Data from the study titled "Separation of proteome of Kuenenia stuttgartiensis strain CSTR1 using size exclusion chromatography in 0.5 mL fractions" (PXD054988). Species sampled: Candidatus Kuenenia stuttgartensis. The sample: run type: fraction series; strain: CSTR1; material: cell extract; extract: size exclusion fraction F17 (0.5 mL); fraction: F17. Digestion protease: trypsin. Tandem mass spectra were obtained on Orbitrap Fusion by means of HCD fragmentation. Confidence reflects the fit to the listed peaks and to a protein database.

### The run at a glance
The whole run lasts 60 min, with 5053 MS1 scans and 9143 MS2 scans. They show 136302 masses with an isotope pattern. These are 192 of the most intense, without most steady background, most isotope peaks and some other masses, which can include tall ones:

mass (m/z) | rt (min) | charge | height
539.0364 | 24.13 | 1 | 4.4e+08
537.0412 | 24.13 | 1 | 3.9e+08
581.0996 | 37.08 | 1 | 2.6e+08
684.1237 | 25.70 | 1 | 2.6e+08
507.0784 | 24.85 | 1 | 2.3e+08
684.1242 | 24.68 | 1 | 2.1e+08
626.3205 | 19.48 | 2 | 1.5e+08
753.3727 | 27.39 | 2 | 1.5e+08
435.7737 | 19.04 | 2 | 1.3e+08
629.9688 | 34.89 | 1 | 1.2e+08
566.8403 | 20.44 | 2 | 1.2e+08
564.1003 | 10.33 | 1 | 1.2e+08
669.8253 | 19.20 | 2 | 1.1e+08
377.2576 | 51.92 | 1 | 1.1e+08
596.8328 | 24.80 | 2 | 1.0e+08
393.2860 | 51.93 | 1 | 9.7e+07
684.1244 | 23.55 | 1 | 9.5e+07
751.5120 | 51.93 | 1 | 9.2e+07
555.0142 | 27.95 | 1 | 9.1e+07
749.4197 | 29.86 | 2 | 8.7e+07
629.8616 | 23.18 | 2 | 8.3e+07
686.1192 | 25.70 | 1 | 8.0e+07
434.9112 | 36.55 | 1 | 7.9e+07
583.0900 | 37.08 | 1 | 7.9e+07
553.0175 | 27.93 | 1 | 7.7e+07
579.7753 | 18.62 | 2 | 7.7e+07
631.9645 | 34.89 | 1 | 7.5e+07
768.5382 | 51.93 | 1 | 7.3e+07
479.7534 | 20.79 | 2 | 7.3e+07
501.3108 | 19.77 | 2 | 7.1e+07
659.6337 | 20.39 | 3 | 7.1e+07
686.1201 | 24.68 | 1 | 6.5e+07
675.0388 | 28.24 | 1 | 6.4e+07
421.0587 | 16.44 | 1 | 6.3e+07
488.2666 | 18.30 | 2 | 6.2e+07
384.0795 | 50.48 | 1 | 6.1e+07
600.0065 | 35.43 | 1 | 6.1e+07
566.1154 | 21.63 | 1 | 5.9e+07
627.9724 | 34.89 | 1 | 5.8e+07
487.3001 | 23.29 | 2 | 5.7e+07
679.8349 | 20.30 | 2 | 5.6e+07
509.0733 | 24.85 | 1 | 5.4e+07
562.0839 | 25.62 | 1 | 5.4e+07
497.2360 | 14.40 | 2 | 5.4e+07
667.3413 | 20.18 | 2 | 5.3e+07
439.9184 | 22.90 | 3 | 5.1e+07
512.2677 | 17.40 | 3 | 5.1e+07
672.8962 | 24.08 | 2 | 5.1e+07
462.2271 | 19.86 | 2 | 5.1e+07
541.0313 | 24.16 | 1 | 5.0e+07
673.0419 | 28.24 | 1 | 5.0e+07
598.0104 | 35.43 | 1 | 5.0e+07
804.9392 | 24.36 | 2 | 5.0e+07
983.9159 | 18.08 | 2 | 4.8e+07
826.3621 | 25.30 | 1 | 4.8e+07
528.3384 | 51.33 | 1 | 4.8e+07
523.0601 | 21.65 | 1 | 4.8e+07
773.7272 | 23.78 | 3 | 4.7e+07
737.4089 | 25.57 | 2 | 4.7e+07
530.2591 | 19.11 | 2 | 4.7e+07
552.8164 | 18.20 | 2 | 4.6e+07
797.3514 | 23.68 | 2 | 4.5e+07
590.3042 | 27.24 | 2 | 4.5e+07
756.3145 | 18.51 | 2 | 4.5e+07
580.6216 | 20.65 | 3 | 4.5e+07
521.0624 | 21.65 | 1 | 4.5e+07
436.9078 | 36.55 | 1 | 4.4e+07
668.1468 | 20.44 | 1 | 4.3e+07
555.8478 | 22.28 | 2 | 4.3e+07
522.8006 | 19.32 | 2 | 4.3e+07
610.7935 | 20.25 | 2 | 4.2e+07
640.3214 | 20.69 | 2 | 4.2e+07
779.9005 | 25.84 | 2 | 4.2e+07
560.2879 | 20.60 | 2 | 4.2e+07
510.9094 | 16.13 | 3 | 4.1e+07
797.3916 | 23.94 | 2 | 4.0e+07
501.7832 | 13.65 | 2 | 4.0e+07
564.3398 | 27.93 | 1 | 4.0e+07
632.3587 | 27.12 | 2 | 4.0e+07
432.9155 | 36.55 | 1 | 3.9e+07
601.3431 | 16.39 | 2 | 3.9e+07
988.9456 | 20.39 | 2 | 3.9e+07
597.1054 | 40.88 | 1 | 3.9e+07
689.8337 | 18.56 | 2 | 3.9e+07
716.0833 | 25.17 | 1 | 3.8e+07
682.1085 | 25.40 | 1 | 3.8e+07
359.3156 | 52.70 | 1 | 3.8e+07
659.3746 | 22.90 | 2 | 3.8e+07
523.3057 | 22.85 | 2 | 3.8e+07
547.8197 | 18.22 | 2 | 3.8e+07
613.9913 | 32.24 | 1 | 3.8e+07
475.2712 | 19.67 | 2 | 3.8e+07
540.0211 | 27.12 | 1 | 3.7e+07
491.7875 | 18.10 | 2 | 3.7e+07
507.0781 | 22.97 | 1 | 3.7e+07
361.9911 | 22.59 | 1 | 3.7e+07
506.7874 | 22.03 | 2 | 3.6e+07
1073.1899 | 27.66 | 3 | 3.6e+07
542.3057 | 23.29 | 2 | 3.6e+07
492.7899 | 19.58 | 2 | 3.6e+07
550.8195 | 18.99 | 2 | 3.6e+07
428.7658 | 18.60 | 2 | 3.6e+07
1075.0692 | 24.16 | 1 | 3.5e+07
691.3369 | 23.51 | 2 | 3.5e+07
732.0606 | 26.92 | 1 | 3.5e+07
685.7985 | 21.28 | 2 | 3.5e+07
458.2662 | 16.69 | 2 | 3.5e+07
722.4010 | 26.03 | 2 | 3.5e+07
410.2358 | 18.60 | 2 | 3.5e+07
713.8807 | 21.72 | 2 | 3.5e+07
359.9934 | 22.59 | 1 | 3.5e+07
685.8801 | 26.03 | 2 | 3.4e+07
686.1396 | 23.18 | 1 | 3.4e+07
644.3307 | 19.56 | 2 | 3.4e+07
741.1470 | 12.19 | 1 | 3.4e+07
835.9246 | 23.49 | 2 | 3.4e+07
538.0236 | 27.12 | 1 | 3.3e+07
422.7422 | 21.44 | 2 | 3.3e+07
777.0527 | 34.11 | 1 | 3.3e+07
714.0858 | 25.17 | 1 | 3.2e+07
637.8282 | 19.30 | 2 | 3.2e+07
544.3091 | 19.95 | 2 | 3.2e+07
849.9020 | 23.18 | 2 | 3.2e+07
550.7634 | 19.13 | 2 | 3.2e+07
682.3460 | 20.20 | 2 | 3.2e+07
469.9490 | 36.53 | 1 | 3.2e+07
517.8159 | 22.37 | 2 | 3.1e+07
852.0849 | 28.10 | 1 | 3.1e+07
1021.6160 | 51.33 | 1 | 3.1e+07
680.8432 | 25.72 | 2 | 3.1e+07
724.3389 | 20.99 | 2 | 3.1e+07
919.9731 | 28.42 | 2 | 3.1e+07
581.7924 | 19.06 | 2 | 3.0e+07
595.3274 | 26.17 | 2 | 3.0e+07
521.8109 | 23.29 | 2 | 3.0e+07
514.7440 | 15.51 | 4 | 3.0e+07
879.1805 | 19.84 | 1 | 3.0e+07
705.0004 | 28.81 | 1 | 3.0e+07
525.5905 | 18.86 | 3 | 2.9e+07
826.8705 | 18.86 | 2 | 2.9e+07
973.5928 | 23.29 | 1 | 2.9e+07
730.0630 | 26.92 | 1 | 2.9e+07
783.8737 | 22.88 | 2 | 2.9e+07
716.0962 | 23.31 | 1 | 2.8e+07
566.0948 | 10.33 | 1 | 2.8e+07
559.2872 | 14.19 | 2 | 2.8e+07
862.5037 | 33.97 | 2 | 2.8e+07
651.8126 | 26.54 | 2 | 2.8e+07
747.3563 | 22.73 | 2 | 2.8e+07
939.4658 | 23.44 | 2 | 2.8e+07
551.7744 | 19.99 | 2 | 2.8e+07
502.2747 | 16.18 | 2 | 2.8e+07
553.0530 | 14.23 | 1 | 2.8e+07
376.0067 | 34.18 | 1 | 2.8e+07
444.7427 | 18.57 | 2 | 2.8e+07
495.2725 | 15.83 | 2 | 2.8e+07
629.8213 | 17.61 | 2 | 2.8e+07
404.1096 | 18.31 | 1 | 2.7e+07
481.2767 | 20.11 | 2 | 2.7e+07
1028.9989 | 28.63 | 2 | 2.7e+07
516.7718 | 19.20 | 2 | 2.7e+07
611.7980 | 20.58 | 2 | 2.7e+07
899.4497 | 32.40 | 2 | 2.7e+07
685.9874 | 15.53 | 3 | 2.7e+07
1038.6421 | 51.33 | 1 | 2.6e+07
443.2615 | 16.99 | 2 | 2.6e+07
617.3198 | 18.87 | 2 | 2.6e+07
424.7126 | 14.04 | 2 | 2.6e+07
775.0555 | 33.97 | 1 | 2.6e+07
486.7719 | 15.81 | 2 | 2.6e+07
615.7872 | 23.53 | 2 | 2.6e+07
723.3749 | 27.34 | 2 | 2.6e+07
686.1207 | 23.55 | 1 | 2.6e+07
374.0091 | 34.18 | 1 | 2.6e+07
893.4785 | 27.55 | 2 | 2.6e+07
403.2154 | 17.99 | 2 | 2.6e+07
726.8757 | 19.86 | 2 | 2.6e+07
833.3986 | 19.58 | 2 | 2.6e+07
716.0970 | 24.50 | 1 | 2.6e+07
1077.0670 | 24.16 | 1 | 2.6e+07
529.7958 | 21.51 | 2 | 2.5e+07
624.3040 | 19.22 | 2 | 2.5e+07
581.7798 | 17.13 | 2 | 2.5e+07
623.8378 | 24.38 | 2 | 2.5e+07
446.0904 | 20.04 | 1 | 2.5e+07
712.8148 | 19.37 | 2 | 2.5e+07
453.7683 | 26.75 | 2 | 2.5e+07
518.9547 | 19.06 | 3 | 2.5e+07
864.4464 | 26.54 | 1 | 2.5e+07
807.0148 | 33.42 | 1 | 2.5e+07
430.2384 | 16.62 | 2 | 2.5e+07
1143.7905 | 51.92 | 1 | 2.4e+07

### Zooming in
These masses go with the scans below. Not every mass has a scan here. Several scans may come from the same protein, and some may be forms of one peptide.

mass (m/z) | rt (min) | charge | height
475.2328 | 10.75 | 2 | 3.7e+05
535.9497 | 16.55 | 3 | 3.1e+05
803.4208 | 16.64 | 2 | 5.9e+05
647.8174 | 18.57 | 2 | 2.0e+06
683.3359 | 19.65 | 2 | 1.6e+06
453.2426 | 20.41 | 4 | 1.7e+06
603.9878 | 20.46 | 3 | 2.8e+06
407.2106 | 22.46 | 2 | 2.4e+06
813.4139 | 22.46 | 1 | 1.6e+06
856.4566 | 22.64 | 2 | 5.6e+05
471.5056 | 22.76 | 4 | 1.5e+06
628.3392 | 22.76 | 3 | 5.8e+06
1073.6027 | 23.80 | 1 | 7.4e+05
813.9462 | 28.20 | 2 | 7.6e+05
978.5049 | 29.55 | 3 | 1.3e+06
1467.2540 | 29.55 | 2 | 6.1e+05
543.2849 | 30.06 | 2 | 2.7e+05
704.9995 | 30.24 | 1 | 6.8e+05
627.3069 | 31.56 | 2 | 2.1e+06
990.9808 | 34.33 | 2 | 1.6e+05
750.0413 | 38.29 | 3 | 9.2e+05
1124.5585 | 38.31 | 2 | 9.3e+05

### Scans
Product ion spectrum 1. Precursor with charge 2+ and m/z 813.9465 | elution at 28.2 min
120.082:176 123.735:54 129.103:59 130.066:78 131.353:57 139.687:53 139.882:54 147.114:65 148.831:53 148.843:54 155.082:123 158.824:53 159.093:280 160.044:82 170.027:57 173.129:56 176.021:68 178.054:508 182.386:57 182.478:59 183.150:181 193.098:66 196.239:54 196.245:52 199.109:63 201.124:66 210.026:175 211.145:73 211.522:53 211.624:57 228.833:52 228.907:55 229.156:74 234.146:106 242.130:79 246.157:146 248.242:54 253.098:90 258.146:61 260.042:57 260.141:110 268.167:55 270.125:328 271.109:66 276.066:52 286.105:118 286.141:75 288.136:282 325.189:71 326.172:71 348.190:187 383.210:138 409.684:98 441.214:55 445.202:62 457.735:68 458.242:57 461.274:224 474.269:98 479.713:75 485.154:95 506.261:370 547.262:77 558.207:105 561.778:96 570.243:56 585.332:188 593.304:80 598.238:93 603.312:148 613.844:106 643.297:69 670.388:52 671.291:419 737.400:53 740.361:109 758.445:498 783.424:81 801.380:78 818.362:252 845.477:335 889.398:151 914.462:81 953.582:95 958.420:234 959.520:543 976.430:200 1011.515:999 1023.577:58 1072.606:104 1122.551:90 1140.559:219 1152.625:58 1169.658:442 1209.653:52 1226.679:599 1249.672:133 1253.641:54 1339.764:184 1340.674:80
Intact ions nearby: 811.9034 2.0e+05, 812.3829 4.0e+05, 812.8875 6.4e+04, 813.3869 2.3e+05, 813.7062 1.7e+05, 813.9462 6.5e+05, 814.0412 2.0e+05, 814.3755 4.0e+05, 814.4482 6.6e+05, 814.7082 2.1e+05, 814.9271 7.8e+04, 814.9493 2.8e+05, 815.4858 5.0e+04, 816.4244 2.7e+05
Possible peptides: {"WTLGPINSPTVLNSK": "99%"}
From: Cytochrome c551 peroxidase (ccpA, Q1Q0Y1, Kuenenia stuttgartiensis)
Peak assignments: y12 (1226.679) | y9 (959.520) | y7 (758.445) | y11 (1169.658) | y8 (845.477) | b2-H2O (270.125) | b2 (288.136) | Imm-W (159.093) | y4 (461.274) | y11^2+ (585.332) | y3 (348.190) | y13 (1339.764) | b3-H2O (383.210) | a2 (260.141) | y2 (234.146) | y12^2+ (613.844) | y10 (1072.606) | internal SPT (286.141) | internal PIN (325.189) | y1 (147.114) | y1-H2O (129.103) | y11-NH3 (1152.625) | b4 (458.242) | internal LGP (268.167) | y12-NH3 (1209.653) | y13^2+ (670.388)

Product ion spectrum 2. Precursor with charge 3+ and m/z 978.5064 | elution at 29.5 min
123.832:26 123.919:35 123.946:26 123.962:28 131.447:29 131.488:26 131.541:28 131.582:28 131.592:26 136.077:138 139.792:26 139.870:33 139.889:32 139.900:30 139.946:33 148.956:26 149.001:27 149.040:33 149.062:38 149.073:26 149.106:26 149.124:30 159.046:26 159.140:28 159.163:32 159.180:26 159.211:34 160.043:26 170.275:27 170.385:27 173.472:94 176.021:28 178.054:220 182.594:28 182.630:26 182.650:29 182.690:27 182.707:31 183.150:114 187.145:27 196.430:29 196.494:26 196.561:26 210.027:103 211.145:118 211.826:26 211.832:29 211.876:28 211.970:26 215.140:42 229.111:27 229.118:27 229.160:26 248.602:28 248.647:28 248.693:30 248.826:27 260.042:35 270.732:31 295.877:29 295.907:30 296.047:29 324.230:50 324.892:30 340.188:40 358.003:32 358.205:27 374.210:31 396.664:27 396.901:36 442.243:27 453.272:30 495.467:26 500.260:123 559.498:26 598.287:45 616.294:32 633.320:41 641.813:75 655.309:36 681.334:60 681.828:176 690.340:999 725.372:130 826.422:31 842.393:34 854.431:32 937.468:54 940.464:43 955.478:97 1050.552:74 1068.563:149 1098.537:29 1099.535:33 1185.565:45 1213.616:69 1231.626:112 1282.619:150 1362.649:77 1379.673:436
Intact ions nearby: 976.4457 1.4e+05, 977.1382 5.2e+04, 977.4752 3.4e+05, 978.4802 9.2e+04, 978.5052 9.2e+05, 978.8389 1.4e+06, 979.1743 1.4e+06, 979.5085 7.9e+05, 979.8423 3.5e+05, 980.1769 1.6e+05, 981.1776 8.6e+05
Possible peptides: {"TLTGDQPELIYPILPPSSANTPQPNRN": "99%"}
From: Cytochrome c551 peroxidase (ccpA, Q1Q0Y1, Kuenenia stuttgartiensis)
Peak assignments: y13^2+ (690.340) | y13 (1379.673) | y13-NH3^2+ (681.828) | y12 (1282.619) | b10 (1068.563) | Imm-Y (136.077) | y6 (725.372) | y4 (500.260) | internal PI (211.145) | internal PI-CO (183.150) | b11 (1231.626) | b9 (955.478) | y13-NH3 (1362.649) | y12^2+ (641.813) | b10-H2O (1050.552) | b11-H2O (1213.616) | y13-H2O^2+ (681.334) | b9-H2O (937.468) | internal PIL (324.230) | y11 (1185.565) | b6-H2O (598.287) | y8 (940.464) | b2 (215.140) | internal PEL (340.188) | b8 (842.393) | y10 iso1 (1099.535) | b6 (616.294) | internal IYP (374.210) | y7 (826.422) | internal PELI (453.272) | y10 (1098.537) | a2 (187.145)

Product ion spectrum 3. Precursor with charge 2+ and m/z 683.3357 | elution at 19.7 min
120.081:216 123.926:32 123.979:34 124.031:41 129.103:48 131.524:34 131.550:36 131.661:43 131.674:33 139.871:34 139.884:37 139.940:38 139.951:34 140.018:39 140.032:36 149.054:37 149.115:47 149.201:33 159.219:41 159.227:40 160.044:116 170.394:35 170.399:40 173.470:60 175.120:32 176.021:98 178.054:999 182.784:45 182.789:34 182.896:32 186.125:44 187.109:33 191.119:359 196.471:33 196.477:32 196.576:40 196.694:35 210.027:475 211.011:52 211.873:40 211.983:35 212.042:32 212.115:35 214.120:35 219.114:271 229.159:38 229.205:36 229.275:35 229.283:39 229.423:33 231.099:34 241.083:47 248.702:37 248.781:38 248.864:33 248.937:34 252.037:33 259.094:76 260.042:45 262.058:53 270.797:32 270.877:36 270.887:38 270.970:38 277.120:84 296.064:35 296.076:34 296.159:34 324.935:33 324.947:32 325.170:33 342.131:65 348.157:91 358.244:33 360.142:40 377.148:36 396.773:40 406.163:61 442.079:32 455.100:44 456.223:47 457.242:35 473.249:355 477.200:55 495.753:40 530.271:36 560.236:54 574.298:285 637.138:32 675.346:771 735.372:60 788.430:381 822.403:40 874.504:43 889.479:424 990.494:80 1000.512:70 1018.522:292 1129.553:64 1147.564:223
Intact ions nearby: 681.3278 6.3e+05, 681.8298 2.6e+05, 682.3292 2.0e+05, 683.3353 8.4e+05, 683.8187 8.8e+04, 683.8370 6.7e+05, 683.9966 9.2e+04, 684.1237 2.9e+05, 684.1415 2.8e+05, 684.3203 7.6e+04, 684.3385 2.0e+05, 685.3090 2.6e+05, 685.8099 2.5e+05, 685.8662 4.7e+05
Possible peptides: {"AFEETLTTPNSR": "99%"}
From: Cytochrome c551 peroxidase (ccpA, Q1Q0Y1, Kuenenia stuttgartiensis)
Peak assignments: y6 (675.346) | y8 (889.479) | y7 (788.430) | a2 (191.119) | y4 (473.249) | y9 (1018.522) | y5 (574.298) | b2 (219.114) | y10 (1147.564) | Imm-F (120.081) | b3 (348.157) | internal FE (277.120) | internal EE (259.094) | y9-H2O (1000.512) | internal EET-H2O (342.131) | y10-H2O (1129.553) | internal FEE (406.163) | b4 (477.200) | b5-H2O (560.236) | y4-NH3 (456.223) | internal EE-H2O (241.083) | internal EET (360.142) | internal ET (231.099) | y1 (175.120)

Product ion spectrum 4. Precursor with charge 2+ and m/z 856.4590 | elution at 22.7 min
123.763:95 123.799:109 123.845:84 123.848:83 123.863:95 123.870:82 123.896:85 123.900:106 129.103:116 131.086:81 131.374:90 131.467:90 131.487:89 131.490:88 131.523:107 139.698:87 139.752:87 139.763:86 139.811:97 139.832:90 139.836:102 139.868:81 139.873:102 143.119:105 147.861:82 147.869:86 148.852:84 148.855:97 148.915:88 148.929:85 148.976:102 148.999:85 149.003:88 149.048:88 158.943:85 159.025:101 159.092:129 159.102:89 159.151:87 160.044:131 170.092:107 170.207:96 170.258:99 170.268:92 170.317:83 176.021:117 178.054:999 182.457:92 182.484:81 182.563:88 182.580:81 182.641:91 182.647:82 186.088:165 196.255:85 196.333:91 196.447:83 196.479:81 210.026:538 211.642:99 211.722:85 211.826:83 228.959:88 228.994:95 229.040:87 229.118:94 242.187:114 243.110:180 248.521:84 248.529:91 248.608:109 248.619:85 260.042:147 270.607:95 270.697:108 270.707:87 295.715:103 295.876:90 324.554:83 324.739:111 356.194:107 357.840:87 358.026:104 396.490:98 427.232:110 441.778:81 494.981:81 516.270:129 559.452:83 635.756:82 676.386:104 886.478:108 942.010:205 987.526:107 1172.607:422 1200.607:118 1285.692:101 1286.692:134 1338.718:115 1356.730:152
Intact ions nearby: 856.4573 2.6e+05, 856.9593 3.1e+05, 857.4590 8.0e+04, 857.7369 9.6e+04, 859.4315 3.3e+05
Possible peptides: {"NAGIAIGQTGAIQVNER": "90%"}
From: Putative pyridine nucleotide-disulfide oxidoreductase (nox, Q1Q0R7, Kuenenia stuttgartiensis)
Peak assignments: y11 (1172.607) | b3 (243.110) | b2 (186.088) | y13 (1356.730) | y12 iso1 (1286.692) | y13-H2O (1338.718) | b5 (427.232) | y8 (886.478) | y9 (987.526) | b4 (356.194) | y12 (1285.692)

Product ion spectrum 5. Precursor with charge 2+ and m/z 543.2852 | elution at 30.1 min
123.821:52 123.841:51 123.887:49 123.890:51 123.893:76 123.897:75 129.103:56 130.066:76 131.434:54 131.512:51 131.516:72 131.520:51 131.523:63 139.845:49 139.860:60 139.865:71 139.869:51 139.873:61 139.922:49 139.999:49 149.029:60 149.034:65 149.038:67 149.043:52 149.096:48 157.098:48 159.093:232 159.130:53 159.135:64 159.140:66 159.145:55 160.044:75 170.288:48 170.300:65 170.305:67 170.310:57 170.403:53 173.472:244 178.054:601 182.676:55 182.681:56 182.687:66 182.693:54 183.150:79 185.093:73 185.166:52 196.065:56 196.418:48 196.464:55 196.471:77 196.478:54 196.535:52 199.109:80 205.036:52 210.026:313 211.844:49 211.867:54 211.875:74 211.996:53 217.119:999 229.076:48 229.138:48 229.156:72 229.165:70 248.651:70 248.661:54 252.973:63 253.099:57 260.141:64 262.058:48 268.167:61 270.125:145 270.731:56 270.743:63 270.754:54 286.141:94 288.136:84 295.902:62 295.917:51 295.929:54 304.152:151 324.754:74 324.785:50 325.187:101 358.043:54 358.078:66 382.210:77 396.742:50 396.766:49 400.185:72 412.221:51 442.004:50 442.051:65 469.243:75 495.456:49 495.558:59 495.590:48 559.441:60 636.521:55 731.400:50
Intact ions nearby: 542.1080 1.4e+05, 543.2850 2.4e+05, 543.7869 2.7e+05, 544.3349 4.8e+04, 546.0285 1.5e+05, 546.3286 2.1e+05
Possible peptides: {"WTLGPINSPT": "30%"}
From: Cytochrome c551 peroxidase (ccpA, Q1Q0Y1, Kuenenia stuttgartiensis), if the peptide is right
Peak assignments: y2 (217.119) | Imm-W (159.093) | y3 (304.152) | b2-H2O (270.125) | internal PIN (325.187) | y3-H2O (286.141) | b2 (288.136) | y2-H2O (199.109) | internal GPIN (382.210) | y4-H2O (400.185) | a2 (260.141) | internal LGP (268.167) | internal PINS (412.221)

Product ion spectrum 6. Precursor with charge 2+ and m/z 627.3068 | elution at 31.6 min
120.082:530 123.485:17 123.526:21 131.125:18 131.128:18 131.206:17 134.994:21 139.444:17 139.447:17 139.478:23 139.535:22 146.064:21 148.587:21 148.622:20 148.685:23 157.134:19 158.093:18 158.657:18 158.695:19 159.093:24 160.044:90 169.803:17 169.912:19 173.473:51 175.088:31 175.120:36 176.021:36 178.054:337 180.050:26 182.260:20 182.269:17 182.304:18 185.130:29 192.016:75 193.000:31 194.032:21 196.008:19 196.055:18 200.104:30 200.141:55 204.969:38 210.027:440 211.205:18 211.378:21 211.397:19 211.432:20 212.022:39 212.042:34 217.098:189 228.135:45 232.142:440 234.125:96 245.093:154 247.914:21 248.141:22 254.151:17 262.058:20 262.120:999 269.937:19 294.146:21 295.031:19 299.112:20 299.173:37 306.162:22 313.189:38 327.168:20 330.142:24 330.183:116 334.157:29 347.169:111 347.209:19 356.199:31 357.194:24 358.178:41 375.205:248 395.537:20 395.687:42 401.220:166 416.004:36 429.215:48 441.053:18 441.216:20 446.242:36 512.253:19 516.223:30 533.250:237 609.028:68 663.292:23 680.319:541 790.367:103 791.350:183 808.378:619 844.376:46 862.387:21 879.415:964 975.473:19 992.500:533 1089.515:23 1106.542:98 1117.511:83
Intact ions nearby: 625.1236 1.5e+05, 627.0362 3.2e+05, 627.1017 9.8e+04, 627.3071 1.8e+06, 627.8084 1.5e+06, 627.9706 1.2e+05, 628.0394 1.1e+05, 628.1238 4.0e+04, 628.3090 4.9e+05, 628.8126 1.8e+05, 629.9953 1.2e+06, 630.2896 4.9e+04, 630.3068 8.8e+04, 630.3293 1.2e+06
Possible peptides: {"FNLAQFWDGR": "99%"}
From: Cytochrome c551 peroxidase (ccpA, Q1Q0Y1, Kuenenia stuttgartiensis)
Peak assignments: b2 (262.120) | y7 (879.415) | y6 (808.378) | y5 (680.319) | y8 (992.500) | Imm-F (120.082) | y2 (232.142) | b3 (375.205) | y4 (533.250) | y6-NH3 (791.350) | b2-NH3 (245.093) | y3 (347.169) | y6-H2O (790.367) | y9 (1106.542) | a2 (234.125) | internal NL-CO (200.141) | b4-NH3 (429.215) | internal NL (228.135) | y6-H2O^2+ (395.687) | b3-NH3 (358.178) | internal LAQ (313.189) | internal NLA (299.173) | b4 (446.242) | y1 (175.120) | y4-NH3 (516.223) | internal AQ (200.104) | internal FW (334.157) | internal LA (185.130) | Imm-W (159.093) | b3-H2O (357.194) | y3-NH3 (330.142) | y9-NH3 (1089.515) | y5-NH3 (663.292) | internal FW-CO (306.162) | y7-NH3 (862.387) | internal LA-CO (157.134) | y8-NH3 (975.473) | a3 (347.209) | y1-NH3 (158.093)

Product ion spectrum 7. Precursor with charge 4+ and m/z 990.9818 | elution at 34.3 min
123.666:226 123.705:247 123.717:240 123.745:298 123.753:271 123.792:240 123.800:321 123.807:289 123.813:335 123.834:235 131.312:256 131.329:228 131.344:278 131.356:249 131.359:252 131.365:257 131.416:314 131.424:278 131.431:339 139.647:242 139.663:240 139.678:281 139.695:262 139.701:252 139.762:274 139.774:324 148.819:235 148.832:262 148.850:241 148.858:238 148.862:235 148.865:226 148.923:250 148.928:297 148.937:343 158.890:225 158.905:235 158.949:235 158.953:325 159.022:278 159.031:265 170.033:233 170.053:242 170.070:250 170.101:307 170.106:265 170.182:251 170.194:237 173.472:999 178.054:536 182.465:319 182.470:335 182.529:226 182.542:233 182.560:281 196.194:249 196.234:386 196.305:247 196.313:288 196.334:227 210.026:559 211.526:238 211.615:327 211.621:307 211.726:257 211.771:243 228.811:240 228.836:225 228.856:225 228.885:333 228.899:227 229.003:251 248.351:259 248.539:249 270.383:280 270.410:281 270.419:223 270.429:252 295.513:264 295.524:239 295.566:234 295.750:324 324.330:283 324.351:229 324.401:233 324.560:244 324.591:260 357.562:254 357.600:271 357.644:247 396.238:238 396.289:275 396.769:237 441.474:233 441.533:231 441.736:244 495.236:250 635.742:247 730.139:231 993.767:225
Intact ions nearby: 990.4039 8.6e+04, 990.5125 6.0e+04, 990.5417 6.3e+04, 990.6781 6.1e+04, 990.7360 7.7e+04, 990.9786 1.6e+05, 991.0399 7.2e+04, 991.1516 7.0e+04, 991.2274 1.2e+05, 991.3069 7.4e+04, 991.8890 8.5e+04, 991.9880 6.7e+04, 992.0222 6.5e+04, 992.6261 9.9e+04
Possible peptides: none found

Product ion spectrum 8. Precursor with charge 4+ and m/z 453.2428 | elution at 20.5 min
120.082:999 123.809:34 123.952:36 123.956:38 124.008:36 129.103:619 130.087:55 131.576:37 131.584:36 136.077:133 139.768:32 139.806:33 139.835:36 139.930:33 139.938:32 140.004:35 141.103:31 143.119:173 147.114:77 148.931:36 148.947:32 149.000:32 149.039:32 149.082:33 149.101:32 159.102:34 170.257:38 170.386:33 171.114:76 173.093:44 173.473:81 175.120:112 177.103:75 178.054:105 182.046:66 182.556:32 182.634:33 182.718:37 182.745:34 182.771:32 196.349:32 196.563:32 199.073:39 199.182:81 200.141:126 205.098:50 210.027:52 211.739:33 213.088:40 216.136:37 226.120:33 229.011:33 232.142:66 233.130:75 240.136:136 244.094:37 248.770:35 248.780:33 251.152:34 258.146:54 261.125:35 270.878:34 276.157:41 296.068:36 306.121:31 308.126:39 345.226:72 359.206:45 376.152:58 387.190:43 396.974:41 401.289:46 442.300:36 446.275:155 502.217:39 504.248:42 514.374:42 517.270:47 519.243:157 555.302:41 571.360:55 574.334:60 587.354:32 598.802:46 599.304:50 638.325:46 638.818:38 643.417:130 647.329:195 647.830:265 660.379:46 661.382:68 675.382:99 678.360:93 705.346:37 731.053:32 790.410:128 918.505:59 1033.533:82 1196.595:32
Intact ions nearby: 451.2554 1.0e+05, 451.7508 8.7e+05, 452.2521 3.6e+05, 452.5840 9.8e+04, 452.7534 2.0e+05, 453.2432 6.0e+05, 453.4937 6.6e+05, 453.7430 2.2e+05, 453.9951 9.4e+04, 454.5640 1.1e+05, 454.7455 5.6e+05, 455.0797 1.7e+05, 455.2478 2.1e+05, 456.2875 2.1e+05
Possible peptides: {"FGIAKPYDKDTQTLGR": "99%"}
From: Cytochrome c551 peroxidase (ccpA, Q1Q0Y1, Kuenenia stuttgartiensis)
Peak assignments: Imm-F (120.082) | y11^2+ iso1 (647.830) | y11^2+ (647.329) | y4 (446.275) | Imm-Y (136.077) | y7 (790.410) | y1 (175.120) | y6 (675.382) | y9 (1033.533) | a2 (177.103) | y3 (345.226) | y2 (232.142) | y5 (574.334) | y8 (918.505) | internal PYD (376.152) | y10^2+ iso1 (599.304) | b2 (205.098) | y9^2+ (517.270) | y11-H2O^2+ (638.325) | y10^2+ (598.802) | internal KPYD (504.248) | y11-NH3^2+ (638.818) | y10 (1196.595)

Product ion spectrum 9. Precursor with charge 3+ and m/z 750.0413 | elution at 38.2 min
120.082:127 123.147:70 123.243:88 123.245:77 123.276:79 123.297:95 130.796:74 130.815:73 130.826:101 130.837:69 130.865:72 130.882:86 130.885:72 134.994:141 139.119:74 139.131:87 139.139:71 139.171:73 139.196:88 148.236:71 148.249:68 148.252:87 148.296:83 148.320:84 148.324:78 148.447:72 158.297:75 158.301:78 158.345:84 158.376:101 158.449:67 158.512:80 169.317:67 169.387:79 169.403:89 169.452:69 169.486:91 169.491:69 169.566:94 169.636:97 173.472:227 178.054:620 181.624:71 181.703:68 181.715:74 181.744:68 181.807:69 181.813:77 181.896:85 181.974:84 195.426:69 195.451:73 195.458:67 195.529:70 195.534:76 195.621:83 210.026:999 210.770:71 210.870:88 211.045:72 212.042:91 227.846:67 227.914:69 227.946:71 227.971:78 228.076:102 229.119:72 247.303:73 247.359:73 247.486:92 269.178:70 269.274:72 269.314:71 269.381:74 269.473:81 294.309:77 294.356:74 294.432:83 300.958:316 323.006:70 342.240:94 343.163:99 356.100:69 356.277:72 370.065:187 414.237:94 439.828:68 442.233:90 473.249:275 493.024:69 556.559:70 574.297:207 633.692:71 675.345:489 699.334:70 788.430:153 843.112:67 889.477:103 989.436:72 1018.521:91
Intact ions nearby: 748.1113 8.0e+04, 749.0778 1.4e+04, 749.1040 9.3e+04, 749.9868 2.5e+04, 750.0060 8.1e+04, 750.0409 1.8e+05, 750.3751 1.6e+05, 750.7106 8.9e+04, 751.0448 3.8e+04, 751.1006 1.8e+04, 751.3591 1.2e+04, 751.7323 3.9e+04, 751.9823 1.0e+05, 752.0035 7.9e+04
Relative to scan 3, the neutral mass is about 882.45 Da heavier. Shared peaks include scan 3's y4, y5, y6, y7, y8 and y9.
Possible peptides: {"IDNVADAIAAFEETLTTPNSR": "99%"}
From: Cytochrome c551 peroxidase (ccpA, Q1Q0Y1, Kuenenia stuttgartiensis)
Peak assignments: y6 (675.345) | y4 (473.249) | y5 (574.297) | y7 (788.430) | Imm-F (120.082) | y8 (889.477) | b3 (343.163) | a4 (414.237) | y9 (1018.521) | b4 (442.233) | b2 (229.119) | b7 (699.334)

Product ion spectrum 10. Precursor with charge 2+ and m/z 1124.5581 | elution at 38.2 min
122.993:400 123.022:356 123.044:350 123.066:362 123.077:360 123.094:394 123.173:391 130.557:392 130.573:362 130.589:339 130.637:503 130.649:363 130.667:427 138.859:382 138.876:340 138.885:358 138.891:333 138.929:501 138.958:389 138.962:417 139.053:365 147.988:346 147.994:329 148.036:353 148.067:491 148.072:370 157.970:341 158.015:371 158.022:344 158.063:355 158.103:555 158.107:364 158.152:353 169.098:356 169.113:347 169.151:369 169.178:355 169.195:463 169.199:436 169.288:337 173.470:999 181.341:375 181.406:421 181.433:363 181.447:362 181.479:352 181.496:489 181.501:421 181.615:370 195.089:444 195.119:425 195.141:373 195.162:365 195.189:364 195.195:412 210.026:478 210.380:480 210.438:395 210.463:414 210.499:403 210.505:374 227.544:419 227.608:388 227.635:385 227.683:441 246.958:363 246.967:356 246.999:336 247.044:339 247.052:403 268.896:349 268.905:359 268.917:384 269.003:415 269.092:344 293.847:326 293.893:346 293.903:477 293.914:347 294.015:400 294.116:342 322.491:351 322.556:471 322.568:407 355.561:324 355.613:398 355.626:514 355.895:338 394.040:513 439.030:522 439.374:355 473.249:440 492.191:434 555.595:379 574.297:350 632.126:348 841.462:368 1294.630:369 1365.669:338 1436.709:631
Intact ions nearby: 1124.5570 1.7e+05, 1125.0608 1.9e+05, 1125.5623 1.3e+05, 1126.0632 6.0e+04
Possible peptides: {"IDNVADAIAAFEETLTTPNSR": "70%"}
From: Cytochrome c551 peroxidase (ccpA, Q1Q0Y1, Kuenenia stuttgartiensis), if the peptide is right
Peak assignments: y13 (1436.709) | y4 (473.249) | y11 (1294.630) | y5 (574.297) | y12 (1365.669)

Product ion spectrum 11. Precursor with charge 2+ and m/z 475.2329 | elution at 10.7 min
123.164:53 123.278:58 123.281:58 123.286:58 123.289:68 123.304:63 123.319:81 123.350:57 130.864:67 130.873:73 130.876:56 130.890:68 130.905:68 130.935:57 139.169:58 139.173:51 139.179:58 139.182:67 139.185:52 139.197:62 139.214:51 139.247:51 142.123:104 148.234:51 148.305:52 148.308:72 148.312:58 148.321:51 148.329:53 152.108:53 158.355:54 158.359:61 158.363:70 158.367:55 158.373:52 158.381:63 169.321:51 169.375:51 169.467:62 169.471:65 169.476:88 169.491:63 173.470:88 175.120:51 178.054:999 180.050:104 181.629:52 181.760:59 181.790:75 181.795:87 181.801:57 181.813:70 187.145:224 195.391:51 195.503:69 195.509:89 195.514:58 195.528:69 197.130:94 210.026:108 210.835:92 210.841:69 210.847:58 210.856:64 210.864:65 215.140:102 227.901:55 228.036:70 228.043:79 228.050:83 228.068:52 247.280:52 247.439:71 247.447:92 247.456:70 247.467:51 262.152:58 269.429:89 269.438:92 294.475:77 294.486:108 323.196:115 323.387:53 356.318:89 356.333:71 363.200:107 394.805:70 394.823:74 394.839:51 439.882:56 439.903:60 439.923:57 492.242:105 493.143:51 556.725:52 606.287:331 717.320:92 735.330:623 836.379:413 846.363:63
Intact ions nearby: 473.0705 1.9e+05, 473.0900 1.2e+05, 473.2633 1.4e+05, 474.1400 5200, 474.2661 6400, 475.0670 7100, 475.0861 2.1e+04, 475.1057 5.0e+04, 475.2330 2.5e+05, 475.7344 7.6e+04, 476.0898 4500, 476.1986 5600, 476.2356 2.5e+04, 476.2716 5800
Possible peptides: {"LTENETSR": "99%"}
From: Cytochrome c551 peroxidase (ccpA, Q1Q0Y1, Kuenenia stuttgartiensis)
Peak assignments: y6 (735.330) | y7 (836.379) | y5 (606.287) | a2 (187.145) | y3 (363.200) | y4 (492.242) | b2 (215.140) | b2-H2O (197.130) | y6-H2O (717.320) | y2 (262.152) | y1 (175.120)

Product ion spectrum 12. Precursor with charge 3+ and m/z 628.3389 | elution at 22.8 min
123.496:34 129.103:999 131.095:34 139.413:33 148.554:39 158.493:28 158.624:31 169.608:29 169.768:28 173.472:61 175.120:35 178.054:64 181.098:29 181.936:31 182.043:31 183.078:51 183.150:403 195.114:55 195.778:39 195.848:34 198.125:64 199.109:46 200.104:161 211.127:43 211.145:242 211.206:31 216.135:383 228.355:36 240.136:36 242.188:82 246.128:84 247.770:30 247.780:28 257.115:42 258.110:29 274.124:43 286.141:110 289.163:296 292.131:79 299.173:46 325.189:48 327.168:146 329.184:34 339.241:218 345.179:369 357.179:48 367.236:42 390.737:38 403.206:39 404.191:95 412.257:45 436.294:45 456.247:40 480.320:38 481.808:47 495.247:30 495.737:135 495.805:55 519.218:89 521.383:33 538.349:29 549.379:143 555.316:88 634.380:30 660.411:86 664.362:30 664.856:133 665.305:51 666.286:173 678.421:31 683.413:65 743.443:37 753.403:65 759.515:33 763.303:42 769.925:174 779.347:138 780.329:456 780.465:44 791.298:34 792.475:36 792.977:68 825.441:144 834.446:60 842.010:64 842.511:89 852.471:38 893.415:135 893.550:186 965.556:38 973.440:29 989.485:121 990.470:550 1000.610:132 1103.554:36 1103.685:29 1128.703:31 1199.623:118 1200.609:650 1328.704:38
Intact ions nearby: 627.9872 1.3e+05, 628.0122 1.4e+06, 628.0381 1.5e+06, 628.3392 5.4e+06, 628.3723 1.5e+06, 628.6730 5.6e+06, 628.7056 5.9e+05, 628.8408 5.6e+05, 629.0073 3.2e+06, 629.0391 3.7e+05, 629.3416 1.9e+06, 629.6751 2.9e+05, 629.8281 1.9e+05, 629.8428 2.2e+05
Possible peptides: {"SKEPIKPIPINFDDNR": "99%"}
From: Cytochrome c551 peroxidase (ccpA, Q1Q0Y1, Kuenenia stuttgartiensis)
Peak assignments: y10 (1200.609) | y8 (990.470) | y6 (780.329) | internal PI-CO (183.150) | b2 (216.135) | b3 (345.179) | y2 (289.163) | internal PI (211.145) | internal PIK (339.241) | b8 (893.550) | y13^2+ (769.925) | y5 (666.286) | b3-H2O (327.168) | y14-H2O^2+ (825.441) | internal PIKPI (549.379) | y7 (893.415) | y8^2+ (495.737) | y11^2+ (664.856) | y3 (404.191) | y4 (519.218) | b5 (555.316) | internal IK (242.188) | b6 (683.413) | b2-H2O (198.125) | y14^2+ (834.446) | b9^2+ (495.805) | internal PIN (325.189) | b2-NH3 (199.109) | internal PIKP (436.294) | b7 (780.465) | y6-NH3 (763.303) | y11 (1328.704) | b7^2+ (390.737) | y9 (1103.554) | y1 (175.120) | y8-NH3 (973.440) | b10 (1103.685)

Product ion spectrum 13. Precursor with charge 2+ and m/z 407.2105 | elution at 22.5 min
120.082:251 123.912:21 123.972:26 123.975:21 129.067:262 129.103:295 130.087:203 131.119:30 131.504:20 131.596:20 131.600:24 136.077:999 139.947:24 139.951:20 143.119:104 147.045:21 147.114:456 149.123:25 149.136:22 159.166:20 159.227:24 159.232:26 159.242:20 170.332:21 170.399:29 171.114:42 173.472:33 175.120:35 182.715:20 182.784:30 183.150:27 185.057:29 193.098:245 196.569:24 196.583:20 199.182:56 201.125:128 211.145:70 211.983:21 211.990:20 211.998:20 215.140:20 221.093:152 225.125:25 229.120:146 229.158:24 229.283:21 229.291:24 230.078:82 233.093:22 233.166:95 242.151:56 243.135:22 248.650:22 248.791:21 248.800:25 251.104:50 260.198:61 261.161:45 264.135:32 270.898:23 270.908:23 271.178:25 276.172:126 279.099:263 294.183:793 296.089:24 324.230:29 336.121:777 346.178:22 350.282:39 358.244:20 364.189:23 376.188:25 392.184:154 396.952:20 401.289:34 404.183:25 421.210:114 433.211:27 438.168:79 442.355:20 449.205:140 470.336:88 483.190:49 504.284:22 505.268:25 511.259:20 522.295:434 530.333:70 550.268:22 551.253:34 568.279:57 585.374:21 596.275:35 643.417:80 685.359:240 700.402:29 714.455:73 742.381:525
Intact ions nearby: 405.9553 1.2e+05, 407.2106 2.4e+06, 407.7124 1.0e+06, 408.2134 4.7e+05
Possible peptides: {"AGYDLFK": "95%"}
From: Cytochrome c551 peroxidase (ccpA, Q1Q0Y1, Kuenenia stuttgartiensis)
Peak assignments: Imm-Y (136.077) | y2 (294.183) | internal GYD (336.121) | y6 (742.381) | y1 (147.114) | y4 (522.295) | y1-H2O (129.103) | internal YD (279.099) | b2 (129.067) | Imm-F (120.082) | internal GY-CO (193.098) | y5 (685.359) | y1-NH3 (130.087) | internal YDL (392.184) | internal GY (221.093) | internal DL (229.120) | internal GYDL (449.205) | internal DL-CO (201.125) | y2-H2O (276.172) | internal LF-CO (233.166) | internal YD-CO (251.104) | internal LF (261.161) | a3 (264.135) | y4-NH3 (505.268) | internal DLF (376.188) | y4-H2O (504.284)

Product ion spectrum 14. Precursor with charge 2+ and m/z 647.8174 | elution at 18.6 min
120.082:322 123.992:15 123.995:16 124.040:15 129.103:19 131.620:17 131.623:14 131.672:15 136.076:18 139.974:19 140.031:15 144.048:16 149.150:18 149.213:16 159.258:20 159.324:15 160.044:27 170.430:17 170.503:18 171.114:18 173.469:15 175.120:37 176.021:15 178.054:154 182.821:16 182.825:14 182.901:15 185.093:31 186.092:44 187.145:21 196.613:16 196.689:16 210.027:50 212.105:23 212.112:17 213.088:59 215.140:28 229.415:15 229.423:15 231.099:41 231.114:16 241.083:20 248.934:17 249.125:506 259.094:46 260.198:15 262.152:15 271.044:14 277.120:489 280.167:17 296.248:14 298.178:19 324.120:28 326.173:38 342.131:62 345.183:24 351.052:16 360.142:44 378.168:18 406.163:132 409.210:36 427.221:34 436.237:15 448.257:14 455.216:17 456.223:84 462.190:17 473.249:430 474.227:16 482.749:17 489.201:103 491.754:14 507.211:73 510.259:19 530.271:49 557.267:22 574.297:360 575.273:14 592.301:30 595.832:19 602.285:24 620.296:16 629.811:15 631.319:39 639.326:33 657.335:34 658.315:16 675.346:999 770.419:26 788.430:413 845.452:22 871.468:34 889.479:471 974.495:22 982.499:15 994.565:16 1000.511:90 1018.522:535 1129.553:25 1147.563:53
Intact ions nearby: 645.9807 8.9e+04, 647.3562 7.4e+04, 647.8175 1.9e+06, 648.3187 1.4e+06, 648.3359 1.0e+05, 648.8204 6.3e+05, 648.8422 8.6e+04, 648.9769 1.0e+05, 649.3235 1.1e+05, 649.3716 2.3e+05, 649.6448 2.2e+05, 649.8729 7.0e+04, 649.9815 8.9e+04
Against scan 3, the neutral mass is about 71.04 Da lighter. Recurring here: scan 3's y1, y4, y5, y6, y7, y8, y9 and y10. Moved by the same mass: scan 3's b3 to 277.120 (b2 here), b4 to 406.163 (b3 here).
Possible peptides: {"FEETLTTPNSR": "99%"}
From: Cytochrome c551 peroxidase (ccpA, Q1Q0Y1, Kuenenia stuttgartiensis)
Peak assignments: y6 (675.346) | y9 (1018.522) | a2 (249.125) | b2 (277.120) | y8 (889.479) | y4 (473.249) | y7 (788.430) | y5 (574.297) | Imm-F (120.082) | b3 (406.163) | b4-H2O (489.201) | y9-H2O (1000.511) | y4-NH3 (456.223) | b4 (507.211) | internal EET-H2O (342.131) | internal ET-H2O (213.088) | y10 (1147.563) | internal EE (259.094) | internal EET (360.142) | internal ET (231.099) | y1 (175.120) | y6-H2O (657.335) | y8-H2O (871.468) | a5 (592.301) | internal TL (215.140) | y7-H2O (770.419) | y10-H2O (1129.553) | b5-H2O (602.285) | internal PN (212.105) | y5-NH3 (557.267) | internal TL-CO (187.145) | internal EE-H2O (241.083) | a3 (378.168) | y6-NH3 (658.315) | b5 (620.296) | y2 (262.152) | y8-H2O^2+ (436.237)

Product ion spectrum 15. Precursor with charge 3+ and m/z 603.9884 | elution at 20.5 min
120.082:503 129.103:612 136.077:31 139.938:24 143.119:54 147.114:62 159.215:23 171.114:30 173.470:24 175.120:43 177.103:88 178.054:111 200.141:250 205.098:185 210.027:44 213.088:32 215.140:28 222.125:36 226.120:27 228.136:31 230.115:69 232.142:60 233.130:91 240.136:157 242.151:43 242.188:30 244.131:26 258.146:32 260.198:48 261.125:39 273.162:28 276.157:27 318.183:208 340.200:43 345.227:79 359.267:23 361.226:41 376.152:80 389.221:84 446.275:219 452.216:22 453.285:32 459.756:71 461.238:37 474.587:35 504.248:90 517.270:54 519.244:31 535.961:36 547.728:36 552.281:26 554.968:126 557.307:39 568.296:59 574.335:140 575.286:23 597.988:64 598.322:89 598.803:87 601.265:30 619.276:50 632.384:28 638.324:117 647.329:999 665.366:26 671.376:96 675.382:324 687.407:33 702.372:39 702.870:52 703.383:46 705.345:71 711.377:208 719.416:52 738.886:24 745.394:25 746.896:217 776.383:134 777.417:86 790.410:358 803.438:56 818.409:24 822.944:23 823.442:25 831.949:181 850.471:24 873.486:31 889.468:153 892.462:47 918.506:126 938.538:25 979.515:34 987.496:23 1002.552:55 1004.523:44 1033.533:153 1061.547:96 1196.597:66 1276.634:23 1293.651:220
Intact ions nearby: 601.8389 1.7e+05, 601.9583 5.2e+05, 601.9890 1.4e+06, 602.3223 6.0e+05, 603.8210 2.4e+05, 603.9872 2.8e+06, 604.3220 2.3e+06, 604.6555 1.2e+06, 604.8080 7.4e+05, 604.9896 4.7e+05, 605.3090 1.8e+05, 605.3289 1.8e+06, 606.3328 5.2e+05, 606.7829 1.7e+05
The same neutral mass as scan 8, at another charge and at about the same time. The peaks in common include scan 8's y6, y7, y8, y9, y9^2+, y10, y10^2+ and y11^2+.
Possible peptides: {"FGIAKPYDKDTQTLGR": "99%"}
From: Cytochrome c551 peroxidase (ccpA, Q1Q0Y1, Kuenenia stuttgartiensis)
Peak assignments: y11^2+ (647.329) | Imm-F (120.082) | y7 (790.410) | y6 (675.382) | internal AK (200.141) | y11 (1293.651) | y4 (446.275) | y13^2+ (746.896) | b3 (318.183) | y12^2+ (711.377) | b2 (205.098) | y15^2+ (831.949) | y9 (1033.533) | y5 (574.335) | y8 (918.506) | y15^3+ (554.968) | y11-H2O^2+ (638.324) | internal PY-CO (233.130) | internal KPYD (504.248) | precursor-NH3^3+ (598.322) | a2 (177.103) | y10^2+ (598.803) | b4 (389.221) | internal PYD (376.152) | y3 (345.227) | y8^2+ (459.756) | internal TQ (230.115) | y10 (1196.597) | precursor-H2O^3+ (597.988) | y2 (232.142) | b10^2+ (568.296) | y14^2+ (803.438) | b9-H2O (1002.552) | y9^2+ (517.270) | internal GI-CO (143.119) | y12-NH3^2+ (702.870) | internal PYDKD (619.276) | b8 (892.462) | y1 (175.120) | internal GIA (242.151) | a4 (361.226) | y12-H2O^2+ (702.372) | internal PY (261.125) | y5-NH3 (557.307) | y14^3+ (535.961) | Imm-Y (136.077) | internal GI (171.114) | internal TL (215.140) | internal DK (244.131) | y15-NH3^2+ (823.442) | y15-H2O^2+ (822.944) | y11-NH3 (1276.634)

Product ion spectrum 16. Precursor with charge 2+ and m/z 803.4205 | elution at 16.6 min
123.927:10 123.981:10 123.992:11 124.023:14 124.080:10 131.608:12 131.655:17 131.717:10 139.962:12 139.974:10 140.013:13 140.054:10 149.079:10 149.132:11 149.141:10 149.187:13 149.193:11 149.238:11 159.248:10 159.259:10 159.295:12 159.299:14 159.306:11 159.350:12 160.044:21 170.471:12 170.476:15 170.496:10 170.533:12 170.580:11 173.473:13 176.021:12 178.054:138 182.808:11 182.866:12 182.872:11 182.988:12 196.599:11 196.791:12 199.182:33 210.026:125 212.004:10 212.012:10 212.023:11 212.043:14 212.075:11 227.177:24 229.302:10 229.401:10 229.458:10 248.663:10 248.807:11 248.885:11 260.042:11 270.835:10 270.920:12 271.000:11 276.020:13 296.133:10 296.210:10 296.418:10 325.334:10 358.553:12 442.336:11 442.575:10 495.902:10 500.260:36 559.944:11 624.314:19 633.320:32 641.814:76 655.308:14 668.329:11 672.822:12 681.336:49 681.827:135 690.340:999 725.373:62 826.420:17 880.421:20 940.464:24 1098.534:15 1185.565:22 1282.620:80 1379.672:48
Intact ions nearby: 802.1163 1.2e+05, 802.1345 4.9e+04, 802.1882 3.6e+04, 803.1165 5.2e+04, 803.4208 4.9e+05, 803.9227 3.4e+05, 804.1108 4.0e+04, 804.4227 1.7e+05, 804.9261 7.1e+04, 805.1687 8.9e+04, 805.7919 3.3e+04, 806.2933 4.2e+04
Compared with scan 2, this peptide measures about 1327.67 Da lighter. Recurring here: scan 2's y7, y8, y10, y11, y12, y12^2+, y13 and y13^2+.
Possible peptides: {"ILPPSSANTPQPNRN": "99%"}
From: Cytochrome c551 peroxidase (ccpA, Q1Q0Y1, Kuenenia stuttgartiensis)
Peak assignments: y13^2+ (690.340) | y13-NH3^2+ (681.827) | y12 (1282.620) | y12^2+ (641.814) | y6 (725.373) | y13-H2O^2+ (681.336) | y13 (1379.672) | y4 (500.260) | a2 (199.182) | b2 (227.177) | y8 (940.464) | y11 (1185.565) | y7 (826.420) | y10 (1098.534)

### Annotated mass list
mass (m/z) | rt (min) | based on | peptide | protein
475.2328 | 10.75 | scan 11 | LTENETSR | ccpA
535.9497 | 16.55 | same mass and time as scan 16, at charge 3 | ILPPSSANTPQPNRN | ccpA
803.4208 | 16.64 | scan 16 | ILPPSSANTPQPNRN | ccpA
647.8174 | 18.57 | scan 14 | FEETLTTPNSR | ccpA
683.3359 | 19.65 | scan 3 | AFEETLTTPNSR | ccpA
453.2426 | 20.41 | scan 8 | FGIAKPYDKDTQTLGR | ccpA
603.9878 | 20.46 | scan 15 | FGIAKPYDKDTQTLGR | ccpA
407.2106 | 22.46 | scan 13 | AGYDLFK | ccpA
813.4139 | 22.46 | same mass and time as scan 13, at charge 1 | AGYDLFK | ccpA
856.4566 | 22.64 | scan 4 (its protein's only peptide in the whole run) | NAGIAIGQTGAIQVNER | nox (rests on one peptide)
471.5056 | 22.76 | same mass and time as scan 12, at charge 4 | SKEPIKPIPINFDDNR | ccpA
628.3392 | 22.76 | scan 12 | SKEPIKPIPINFDDNR | ccpA
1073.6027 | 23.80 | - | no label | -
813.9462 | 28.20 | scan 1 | WTLGPINSPTVLNSK | ccpA
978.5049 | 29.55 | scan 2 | TLTGDQPELIYPILPPSSANTPQPNRN | ccpA
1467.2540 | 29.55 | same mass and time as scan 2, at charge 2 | TLTGDQPELIYPILPPSSANTPQPNRN | ccpA
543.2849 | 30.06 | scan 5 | WTLGPINSPT (only a guess) | ccpA, if the peptide is right
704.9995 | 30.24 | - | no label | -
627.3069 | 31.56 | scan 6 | FNLAQFWDGR | ccpA
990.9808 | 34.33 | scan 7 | no label | -
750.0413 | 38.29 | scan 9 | IDNVADAIAAFEETLTTPNSR | ccpA
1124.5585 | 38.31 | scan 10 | IDNVADAIAAFEETLTTPNSR (uncertain) | ccpA, if the peptide is right

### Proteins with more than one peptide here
- Scans 1, 2, 3, 6, 8, 9, 11, 12, 13, 14, 15 and 16: 11 peptides of Cytochrome c551 peroxidase (ccpA, Q1Q0Y1, Kuenenia stuttgartiensis). These scans cover residues 52-67, 112-136, 186-206, 224-230, 251-266, 318-325 and 332-358 of its 358 residues. Scans 5 and 10 may belong here too.